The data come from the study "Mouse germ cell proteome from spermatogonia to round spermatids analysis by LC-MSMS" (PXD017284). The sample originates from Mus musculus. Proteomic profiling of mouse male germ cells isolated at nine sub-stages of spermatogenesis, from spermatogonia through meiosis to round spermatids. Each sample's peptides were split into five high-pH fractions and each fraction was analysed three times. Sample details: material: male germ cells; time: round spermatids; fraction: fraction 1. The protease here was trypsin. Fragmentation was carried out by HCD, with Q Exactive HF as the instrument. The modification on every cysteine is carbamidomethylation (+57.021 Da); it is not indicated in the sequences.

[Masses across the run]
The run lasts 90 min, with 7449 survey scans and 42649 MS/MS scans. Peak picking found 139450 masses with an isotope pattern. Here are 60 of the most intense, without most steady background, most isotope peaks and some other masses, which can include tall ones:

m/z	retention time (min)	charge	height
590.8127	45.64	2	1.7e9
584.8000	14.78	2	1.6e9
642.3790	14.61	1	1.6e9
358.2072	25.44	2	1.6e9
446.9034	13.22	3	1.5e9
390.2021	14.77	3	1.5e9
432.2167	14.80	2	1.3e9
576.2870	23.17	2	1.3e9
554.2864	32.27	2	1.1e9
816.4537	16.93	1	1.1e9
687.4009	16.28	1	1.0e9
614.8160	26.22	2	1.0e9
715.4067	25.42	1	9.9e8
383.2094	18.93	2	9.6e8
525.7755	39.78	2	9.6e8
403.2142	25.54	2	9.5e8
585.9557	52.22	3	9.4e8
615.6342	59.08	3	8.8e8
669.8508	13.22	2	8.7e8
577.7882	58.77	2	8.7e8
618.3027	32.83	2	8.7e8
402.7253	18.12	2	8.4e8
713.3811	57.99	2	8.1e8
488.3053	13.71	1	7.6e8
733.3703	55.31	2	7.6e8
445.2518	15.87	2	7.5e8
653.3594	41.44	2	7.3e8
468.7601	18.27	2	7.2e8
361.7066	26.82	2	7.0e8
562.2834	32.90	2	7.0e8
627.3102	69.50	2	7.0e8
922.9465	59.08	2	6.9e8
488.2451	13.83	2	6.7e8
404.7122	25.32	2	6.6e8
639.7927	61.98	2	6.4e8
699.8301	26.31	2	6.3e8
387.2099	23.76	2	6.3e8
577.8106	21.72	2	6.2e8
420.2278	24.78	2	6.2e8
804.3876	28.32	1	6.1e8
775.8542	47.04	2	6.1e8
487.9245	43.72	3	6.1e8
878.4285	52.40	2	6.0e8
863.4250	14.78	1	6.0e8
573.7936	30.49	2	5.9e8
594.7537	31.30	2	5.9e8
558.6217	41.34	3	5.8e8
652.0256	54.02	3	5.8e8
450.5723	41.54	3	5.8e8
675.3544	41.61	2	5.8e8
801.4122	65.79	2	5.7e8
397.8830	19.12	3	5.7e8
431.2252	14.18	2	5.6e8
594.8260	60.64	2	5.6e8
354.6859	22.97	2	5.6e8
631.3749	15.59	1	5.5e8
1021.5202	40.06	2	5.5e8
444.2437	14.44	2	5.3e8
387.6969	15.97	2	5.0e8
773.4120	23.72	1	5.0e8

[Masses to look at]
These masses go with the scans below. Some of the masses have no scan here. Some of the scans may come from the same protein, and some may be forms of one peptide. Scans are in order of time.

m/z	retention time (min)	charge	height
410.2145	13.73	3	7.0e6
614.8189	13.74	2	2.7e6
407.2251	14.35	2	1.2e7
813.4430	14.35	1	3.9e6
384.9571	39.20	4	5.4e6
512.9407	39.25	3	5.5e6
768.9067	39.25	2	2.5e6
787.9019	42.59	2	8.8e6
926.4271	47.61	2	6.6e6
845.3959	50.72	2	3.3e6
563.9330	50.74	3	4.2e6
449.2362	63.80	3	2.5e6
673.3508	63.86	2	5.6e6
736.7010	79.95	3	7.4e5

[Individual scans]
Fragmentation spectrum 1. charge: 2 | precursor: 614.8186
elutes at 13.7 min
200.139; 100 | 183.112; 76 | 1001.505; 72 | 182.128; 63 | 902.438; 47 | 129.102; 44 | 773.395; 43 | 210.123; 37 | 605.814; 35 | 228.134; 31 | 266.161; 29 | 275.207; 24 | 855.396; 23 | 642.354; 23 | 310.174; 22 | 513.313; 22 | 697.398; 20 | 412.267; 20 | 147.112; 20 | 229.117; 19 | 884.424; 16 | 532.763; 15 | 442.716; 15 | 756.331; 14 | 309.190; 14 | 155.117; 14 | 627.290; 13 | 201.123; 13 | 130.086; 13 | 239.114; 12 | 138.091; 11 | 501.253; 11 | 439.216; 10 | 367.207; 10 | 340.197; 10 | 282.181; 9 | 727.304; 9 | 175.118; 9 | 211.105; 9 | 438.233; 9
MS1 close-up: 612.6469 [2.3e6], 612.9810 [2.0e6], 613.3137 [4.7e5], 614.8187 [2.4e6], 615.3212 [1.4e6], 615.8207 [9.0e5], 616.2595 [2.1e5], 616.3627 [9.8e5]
Fragment matches: 147.112 is y1; 275.207 is y2; 412.267 is y3; 513.313 is y4; 642.354 is y5; 773.395 is y6; 902.438 is y7; 1001.505 is y8; 501.253 is y8++; 228.134 is b2; 129.102 is y1-H2O; 130.086 is y1-NH3; 884.424 is y7-H2O; 442.716 is y7-H2O++; 210.123 is b2-H2O; 211.105 is b2-NH3; 309.190 is b3-H2O; 310.174 is b3-NH3; 438.233 is b4-H2O; 439.216 is b4-NH3; 532.763 is b9-H2O++; 200.139 is a2; 605.814 is precursor-H2O++; 201.123 is internal VE-CO; 229.117 is internal VE; 239.114 is internal TH; 266.161 is internal HK; 367.207 is internal THK
Matches:
1. QVVEMETHKK, 0.99
From: Golgin subfamily A member 4 (Golga4, Q91VW5)

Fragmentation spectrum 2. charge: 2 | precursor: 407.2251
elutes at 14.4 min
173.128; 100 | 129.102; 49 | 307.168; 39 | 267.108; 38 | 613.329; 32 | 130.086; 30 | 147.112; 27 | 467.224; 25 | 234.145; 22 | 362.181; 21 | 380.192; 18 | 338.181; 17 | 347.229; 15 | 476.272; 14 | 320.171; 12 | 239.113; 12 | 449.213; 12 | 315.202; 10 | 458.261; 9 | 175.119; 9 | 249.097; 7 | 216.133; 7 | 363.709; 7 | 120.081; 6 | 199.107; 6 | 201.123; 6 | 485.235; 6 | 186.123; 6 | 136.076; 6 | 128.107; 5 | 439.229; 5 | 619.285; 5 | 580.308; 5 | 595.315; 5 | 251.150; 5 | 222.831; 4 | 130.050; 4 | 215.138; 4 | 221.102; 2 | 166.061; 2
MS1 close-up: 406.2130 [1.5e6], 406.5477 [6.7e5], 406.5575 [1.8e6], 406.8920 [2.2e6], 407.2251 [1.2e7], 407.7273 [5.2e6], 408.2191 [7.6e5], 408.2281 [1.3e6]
Fragment matches: 147.112 is y1; 234.145 is y2; 347.229 is y3; 476.272 is y4; 613.329 is y5; 307.168 is y5++; 363.709 is y6++; 201.123 is b2; 338.181 is b3; 467.224 is b4; 580.308 is b5; 129.102 is y1-H2O; 130.086 is y1-NH3; 216.133 is y2-H2O; 458.261 is y4-H2O; 595.315 is y5-H2O; 320.171 is b3-H2O; 449.213 is b4-H2O; 173.128 is a2; 439.229 is a4; 239.113 is internal HE-CO; 249.097 is internal HE-H2O; 251.150 is internal LH; 267.108 is internal HE; 362.181 is internal LHE-H2O; 380.192 is internal LHE
Matches:
1. SLHELSK, 0.99
From: Golgin subfamily A member 4 (Golga4, Q91VW5)

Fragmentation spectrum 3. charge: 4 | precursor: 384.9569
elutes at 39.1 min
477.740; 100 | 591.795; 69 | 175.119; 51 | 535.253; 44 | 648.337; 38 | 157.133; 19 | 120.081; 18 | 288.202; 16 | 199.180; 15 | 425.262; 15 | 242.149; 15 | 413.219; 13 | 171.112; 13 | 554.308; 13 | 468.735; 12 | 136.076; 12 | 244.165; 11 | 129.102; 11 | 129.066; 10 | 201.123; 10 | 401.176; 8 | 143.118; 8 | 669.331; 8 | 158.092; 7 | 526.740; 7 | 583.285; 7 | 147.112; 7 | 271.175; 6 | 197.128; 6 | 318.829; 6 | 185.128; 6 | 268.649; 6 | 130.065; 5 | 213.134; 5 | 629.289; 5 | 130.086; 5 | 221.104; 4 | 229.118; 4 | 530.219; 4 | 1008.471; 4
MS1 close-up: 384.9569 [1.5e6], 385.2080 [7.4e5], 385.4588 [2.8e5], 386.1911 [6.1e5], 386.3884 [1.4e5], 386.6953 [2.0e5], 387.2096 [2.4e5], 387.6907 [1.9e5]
Fragment matches: 175.119 is y1; 288.202 is y2; 425.262 is y3; 213.134 is y3++; 554.308 is y4; 669.331 is y5; 413.219 is y6++; 477.740 is y7++; 318.829 is y7+++; 535.253 is y8++; 591.795 is y9++; 648.337 is y10++; 171.112 is b2; 242.149 is b3; 158.092 is y1-NH3; 271.175 is y2-NH3; 268.649 is y4-H2O++; 468.735 is y7-H2O++; 526.740 is y8-NH3++; 583.285 is y9-NH3++; 143.118 is a2; 129.066 is internal GA; 157.133 is internal AL-CO; 185.128 is internal AL; 201.123 is internal LD-CO; 229.118 is internal LD; 401.176 is internal DER; 530.219 is internal ERDE
Matches:
1. LGALLDERDEHLR, 0.99
From: Golgin subfamily A member 4 (Golga4, Q91VW5)

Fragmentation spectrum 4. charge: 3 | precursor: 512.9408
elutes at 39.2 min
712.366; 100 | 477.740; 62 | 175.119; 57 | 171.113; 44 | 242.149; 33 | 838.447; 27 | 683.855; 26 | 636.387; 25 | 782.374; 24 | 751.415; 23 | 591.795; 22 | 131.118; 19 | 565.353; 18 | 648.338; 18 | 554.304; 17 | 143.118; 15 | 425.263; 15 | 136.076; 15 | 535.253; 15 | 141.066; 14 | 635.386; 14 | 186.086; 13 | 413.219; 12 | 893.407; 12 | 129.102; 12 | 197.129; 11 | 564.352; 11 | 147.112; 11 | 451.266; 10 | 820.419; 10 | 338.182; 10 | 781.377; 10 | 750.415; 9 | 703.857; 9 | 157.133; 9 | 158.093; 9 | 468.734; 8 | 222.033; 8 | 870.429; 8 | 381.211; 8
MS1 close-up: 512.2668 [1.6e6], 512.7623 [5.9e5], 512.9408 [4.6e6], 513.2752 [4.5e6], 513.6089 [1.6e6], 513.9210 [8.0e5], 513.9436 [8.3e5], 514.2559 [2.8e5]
Same neutral mass as scan 3, in a different charge state and at about the same time. The peaks in common include scan 3's y1, y3, y4, y6++, y7++, y8++, y9++ and y10++.
Fragment matches: 175.119 is y1; 425.263 is y3; 554.304 is y4; 413.219 is y6++; 477.740 is y7++; 535.253 is y8++; 591.795 is y9++; 648.338 is y10++; 683.855 is y11++; 712.366 is y12++; 171.113 is b2; 242.149 is b3; 158.093 is y1-NH3; 468.734 is y7-H2O++; 703.857 is y12-NH3++; 143.118 is a2
Matches:
1. LGALLDERDEHLR, 0.99
From: Golgin subfamily A member 4 (Golga4, Q91VW5)
Looks chimeric with: GGASDALLYR, charge 2, m/z 511.77; its peaks: 186.086 is b3; 338.182 is y2; 451.266 is y3; 564.352 is y4; 635.386 is y5; 750.415 is y6

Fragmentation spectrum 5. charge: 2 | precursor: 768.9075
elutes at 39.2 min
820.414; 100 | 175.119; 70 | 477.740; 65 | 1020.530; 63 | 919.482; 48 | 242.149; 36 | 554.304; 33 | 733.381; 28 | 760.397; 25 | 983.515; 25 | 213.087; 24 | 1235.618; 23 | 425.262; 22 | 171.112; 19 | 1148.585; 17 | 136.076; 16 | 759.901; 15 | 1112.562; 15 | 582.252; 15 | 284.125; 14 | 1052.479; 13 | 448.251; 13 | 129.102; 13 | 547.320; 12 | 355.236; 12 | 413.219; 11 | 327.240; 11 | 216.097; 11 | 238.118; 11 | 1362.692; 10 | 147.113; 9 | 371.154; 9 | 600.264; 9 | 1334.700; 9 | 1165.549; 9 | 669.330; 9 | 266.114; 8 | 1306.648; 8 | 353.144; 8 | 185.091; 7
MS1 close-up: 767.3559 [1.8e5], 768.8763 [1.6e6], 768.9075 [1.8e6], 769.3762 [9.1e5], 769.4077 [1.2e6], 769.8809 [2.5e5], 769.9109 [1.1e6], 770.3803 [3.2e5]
Same neutral mass as scan 4, in a different charge state and at about the same time. Recurring here: that scan's b2, b3, y1, y3, y4, y6++ and y7++.
Fragment matches: 175.119 is y1; 425.262 is y3; 554.304 is y4; 669.330 is y5; 413.219 is y6++; 477.740 is y7++; 171.112 is b2; 242.149 is b3; 355.236 is b4; 983.515 is b9; 1112.562 is b10; 1362.692 is b12; 1052.479 is y8-NH3; 1165.549 is y9-NH3; 327.240 is a4; 1334.700 is a12; 759.901 is precursor-H2O++; 760.397 is precursor-NH3++
Matches:
1. LGALLDERDEHLR, 0.99
From: Golgin subfamily A member 4 (Golga4, Q91VW5)
Looks chimeric with: ETASQTVSGEVSSVR, charge 2, m/z 768.88; its peaks: 448.251 is y4; 547.320 is y5; 733.381 is y7; 820.414 is y8; 919.482 is y9; 1020.530 is y10; 1148.585 is y11; 1235.618 is y12

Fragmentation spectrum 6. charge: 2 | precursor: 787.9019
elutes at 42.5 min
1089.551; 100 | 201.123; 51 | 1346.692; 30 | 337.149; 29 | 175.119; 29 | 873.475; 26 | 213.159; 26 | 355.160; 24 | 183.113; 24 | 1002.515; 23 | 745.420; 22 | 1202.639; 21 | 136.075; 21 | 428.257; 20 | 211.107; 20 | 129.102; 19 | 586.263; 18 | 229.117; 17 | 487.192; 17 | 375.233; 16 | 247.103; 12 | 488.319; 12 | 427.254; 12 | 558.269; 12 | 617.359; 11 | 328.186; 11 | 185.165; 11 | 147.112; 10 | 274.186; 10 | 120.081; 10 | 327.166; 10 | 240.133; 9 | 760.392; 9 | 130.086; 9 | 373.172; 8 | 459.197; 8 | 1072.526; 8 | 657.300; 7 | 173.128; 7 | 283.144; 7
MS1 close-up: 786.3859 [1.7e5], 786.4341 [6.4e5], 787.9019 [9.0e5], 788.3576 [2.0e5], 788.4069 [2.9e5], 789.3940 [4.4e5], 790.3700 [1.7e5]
Fragment matches: 175.119 is y1; 274.186 is y2; 375.233 is y3; 488.319 is y4; 617.359 is y5; 745.420 is y6; 873.475 is y7; 1002.515 is y8; 1089.551 is y9; 1202.639 is y10; 1346.692 is y12; 229.117 is b2; 373.172 is b4; 1072.526 is y9-NH3; 211.107 is b2-H2O; 355.160 is b4-H2O; 201.123 is a2
Matches:
1. EVGSISEQQELTVR, 0.99
From: Golgin subfamily A member 4 (Golga4, Q91VW5)

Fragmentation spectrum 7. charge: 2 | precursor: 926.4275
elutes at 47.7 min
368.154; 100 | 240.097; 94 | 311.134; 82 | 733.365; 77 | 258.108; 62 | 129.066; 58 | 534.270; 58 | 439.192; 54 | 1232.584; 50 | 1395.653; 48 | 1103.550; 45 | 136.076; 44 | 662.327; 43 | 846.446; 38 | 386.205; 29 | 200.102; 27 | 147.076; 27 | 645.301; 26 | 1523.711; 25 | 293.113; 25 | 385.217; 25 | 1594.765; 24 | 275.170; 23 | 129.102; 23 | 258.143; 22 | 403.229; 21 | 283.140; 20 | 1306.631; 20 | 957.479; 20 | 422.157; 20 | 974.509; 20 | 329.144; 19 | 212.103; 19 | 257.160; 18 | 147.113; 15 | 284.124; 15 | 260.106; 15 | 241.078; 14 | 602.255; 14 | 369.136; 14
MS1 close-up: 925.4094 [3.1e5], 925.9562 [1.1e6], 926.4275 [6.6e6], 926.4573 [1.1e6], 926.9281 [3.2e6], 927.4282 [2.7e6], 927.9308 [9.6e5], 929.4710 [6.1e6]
Fragment matches: 147.113 is y1; 275.170 is y2; 403.229 is y3; 534.270 is y4; 662.327 is y5; 733.365 is y6; 846.446 is y7; 974.509 is y8; 1103.550 is y9; 1232.584 is y10; 1395.653 is y11; 1523.711 is y13; 258.108 is b2; 329.144 is b3; 129.102 is y1-H2O; 257.160 is y2-H2O; 258.143 is y2-NH3; 385.217 is y3-H2O; 386.205 is y3-NH3; 645.301 is y5-NH3; 957.479 is y8-NH3; 240.097 is b2-H2O; 241.078 is b2-NH3; 311.134 is b3-H2O; 368.154 is b4-H2O; 369.136 is b4-NH3; 439.192 is b5-H2O; 602.255 is b6-H2O; 129.066 is internal AG; 200.102 is internal QA; 260.106 is internal QM; 293.113 is internal YE; 422.157 is internal YEE; 136.076 is Y immonium
Matches:
1. EQAGAYEEQLAQMQQK, 0.99
From: Golgin subfamily A member 4 (Golga4, Q91VW5)

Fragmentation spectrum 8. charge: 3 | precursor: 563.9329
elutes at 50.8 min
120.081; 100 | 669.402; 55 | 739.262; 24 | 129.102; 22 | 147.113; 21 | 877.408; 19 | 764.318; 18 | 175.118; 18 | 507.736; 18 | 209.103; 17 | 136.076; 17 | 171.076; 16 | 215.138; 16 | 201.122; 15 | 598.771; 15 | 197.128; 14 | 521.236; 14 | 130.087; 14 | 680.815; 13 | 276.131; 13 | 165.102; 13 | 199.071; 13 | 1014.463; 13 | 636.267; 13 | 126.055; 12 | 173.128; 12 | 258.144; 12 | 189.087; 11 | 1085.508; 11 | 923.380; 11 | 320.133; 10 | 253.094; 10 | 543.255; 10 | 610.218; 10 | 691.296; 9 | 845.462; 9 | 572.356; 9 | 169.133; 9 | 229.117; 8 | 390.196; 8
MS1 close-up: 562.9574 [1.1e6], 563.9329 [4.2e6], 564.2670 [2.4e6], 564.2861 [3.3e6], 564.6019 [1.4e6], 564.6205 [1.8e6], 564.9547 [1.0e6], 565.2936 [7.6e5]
Fragment matches: 147.113 is y1; 390.196 is y3; 521.236 is y4; 636.267 is y5; 764.318 is y6; 877.408 is y7; 1014.463 is y8; 507.736 is y8++; 1085.508 is y9; 543.255 is y9++; 680.815 is y11++; 129.102 is y1-H2O; 130.087 is y1-NH3; 258.144 is y2-H2O; 598.771 is y10-NH3++; 199.071 is b2-H2O; 189.087 is a2; 173.128 is internal SL-CO; 201.122 is internal SL; 209.103 is internal AH; 120.081 is F immonium
Matches:
1. ESLFQAHIQDMNEK, 0.99
From: Golgin subfamily A member 4 (Golga4, Q91VW5)
Looks chimeric with: DHDNQEIAVPVANLR, charge 3, m/z 564.29; its peaks: 175.118 is y1; 253.094 is b2; 610.218 is b5; 669.402 is y6; 739.262 is b6; 923.380 is b8

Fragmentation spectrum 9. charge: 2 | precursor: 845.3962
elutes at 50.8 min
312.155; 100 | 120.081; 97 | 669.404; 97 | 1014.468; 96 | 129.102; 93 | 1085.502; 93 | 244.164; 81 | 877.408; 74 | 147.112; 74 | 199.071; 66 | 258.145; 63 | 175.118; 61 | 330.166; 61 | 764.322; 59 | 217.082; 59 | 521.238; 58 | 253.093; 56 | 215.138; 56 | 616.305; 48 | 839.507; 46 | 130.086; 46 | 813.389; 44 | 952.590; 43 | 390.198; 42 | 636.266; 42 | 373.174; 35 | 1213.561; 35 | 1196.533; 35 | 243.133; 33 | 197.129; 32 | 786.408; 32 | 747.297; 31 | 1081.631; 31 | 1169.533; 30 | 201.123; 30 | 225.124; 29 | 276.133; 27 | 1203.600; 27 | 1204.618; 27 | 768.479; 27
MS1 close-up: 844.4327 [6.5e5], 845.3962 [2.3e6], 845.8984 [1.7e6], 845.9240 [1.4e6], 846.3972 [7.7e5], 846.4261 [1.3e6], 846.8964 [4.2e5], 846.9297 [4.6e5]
The same neutral mass as scan 8, in a different charge state and at about the same time. Recurring here: scan 8's y1, y3, y4, y5, y6, y7, y8 and y9.
Fragment matches: 147.112 is y1; 390.198 is y3; 521.238 is y4; 636.266 is y5; 764.322 is y6; 877.408 is y7; 1014.468 is y8; 1085.502 is y9; 1213.561 is y10; 217.082 is b2; 330.166 is b3; 813.389 is b7; 129.102 is y1-H2O; 130.086 is y1-NH3; 258.145 is y2-H2O; 373.174 is y3-NH3; 747.297 is y6-NH3; 1196.533 is y10-NH3; 199.071 is b2-H2O; 312.155 is b3-H2O; 201.123 is internal SL; 276.133 is internal FQ; 120.081 is F immonium
Matches:
1. ESLFQAHIQDMNEK, 0.99
From: Golgin subfamily A member 4 (Golga4, Q91VW5)
Looks chimeric with: DHDNQEIAVPVANLR, charge 2, m/z 845.93; its peaks: 175.118 is y1; 253.093 is b2; 669.404 is y6; 839.507 is y8; 952.590 is y9; 1081.631 is y10

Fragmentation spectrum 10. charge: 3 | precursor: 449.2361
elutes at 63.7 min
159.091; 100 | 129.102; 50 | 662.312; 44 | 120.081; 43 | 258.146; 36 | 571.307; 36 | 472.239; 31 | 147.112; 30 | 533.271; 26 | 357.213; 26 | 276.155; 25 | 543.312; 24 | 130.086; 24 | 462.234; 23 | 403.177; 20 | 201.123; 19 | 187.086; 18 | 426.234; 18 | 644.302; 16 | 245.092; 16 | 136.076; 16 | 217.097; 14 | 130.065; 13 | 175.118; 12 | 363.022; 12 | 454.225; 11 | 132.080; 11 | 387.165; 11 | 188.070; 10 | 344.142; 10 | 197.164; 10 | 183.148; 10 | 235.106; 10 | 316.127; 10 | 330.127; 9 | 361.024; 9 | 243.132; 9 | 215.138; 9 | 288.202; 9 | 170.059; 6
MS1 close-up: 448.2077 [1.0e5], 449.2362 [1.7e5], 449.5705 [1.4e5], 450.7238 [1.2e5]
Fragment matches: 147.112 is y1; 276.155 is y2; 462.234 is y3; 533.271 is y4; 662.312 is y5; 357.213 is b3; 472.239 is b4; 571.307 is b5; 129.102 is y1-H2O; 130.086 is y1-NH3; 258.146 is y2-H2O; 644.302 is y5-H2O; 454.225 is b4-H2O; 543.312 is a5; 215.138 is internal IE-CO; 243.132 is internal IE; 316.127 is internal WE; 330.127 is internal DDV; 344.142 is internal LDD; 387.165 is internal EAW; 159.091 is W immonium
Matches:
1. KLDDVIEAWEK, 0.99
From: Golgin subfamily A member 4 (Golga4, Q91VW5)

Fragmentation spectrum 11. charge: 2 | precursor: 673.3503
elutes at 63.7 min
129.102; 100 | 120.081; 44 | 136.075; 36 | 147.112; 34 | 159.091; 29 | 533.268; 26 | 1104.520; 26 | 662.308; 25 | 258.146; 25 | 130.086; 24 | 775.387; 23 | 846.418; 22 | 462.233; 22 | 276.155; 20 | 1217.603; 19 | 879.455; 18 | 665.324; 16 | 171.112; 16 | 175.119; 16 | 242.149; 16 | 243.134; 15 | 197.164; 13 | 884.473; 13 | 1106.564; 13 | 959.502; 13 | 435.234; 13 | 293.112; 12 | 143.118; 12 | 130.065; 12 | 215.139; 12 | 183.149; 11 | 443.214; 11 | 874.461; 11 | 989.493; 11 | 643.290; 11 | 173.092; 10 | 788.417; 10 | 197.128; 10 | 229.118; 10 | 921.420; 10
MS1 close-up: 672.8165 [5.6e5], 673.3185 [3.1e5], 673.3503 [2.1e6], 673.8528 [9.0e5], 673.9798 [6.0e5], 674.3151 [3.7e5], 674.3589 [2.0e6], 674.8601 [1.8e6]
Same neutral mass as scan 10, at another charge and at about the same time. The peaks in common include scan 10's y1, y2, y3, y4 and y5.
Fragment matches: 147.112 is y1; 276.155 is y2; 462.233 is y3; 533.268 is y4; 662.308 is y5; 775.387 is y6; 874.461 is y7; 989.493 is y8; 1104.520 is y9; 1217.603 is y10; 884.473 is b8; 129.102 is y1-H2O; 130.086 is y1-NH3; 258.146 is y2-H2O; 443.214 is internal LDDV; 159.091 is W immonium
Matches:
1. KLDDVIEAWEK, 0.99
From: Golgin subfamily A member 4 (Golga4, Q91VW5)

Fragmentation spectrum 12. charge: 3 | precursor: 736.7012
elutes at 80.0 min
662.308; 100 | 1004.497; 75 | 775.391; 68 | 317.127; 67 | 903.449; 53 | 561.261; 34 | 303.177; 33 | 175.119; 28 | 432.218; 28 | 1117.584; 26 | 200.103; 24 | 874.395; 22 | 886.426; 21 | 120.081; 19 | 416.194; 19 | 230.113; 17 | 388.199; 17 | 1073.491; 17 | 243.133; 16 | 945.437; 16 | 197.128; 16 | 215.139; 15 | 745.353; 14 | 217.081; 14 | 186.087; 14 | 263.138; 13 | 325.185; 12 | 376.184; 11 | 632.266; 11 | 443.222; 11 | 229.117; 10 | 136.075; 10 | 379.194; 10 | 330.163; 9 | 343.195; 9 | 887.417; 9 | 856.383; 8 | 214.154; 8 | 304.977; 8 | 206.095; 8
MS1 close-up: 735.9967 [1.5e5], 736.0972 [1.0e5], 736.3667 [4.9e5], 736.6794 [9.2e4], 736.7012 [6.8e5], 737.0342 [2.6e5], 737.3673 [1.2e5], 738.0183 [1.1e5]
Fragment matches: 175.119 is y1; 303.177 is y2; 432.218 is y3; 561.261 is y4; 662.308 is y5; 775.391 is y6; 388.199 is y6++; 903.449 is y7; 1004.497 is y8; 1117.584 is y9; 379.194 is y6-H2O++; 886.426 is y7-NH3; 443.222 is y7-H2O++; 186.087 is internal GQ; 197.128 is internal LT-H2O; 200.103 is internal AQ; 215.139 is internal LT; 217.081 is internal SE; 230.113 is internal TQ; 243.133 is internal EL; 325.185 is internal QLT-H2O; 330.163 is internal SEL; 343.195 is internal QLT
Matches:
1. M[+15.9949]GQVSELEAQLTQLTEEQR as its M+2 isotope, 0.85
From: Golgin subfamily A member 4 (Golga4, Q91VW5)

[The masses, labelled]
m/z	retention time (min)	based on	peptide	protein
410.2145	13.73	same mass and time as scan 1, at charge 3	QVVEMETHKK	Golga4
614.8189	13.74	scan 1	QVVEMETHKK	Golga4
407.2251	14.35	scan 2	SLHELSK	Golga4
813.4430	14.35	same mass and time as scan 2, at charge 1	SLHELSK	Golga4
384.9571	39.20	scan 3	LGALLDERDEHLR	Golga4
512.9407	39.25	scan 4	LGALLDERDEHLR	Golga4
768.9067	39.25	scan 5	LGALLDERDEHLR	Golga4
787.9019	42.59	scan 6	EVGSISEQQELTVR	Golga4
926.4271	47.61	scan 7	EQAGAYEEQLAQMQQK	Golga4
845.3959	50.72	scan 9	ESLFQAHIQDMNEK	Golga4
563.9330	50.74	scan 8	ESLFQAHIQDMNEK	Golga4
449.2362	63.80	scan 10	KLDDVIEAWEK	Golga4
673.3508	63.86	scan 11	KLDDVIEAWEK	Golga4
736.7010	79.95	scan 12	M[+15.9949]GQVSELEAQLTQLTEEQR as its M+2 isotope	Golga4

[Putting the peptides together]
- Scans 1, 2, 3, 4, 5, 6, 7, 8, 9, 10, 11 and 12: 8 peptides of Golgin subfamily A member 4 (Golga4, Q91VW5). These scans cover residues 681-694, 755-768, 781-793, 832-847, 861-870, 1054-1064, 1205-1211 and 1283-1301 of its 2238 residues.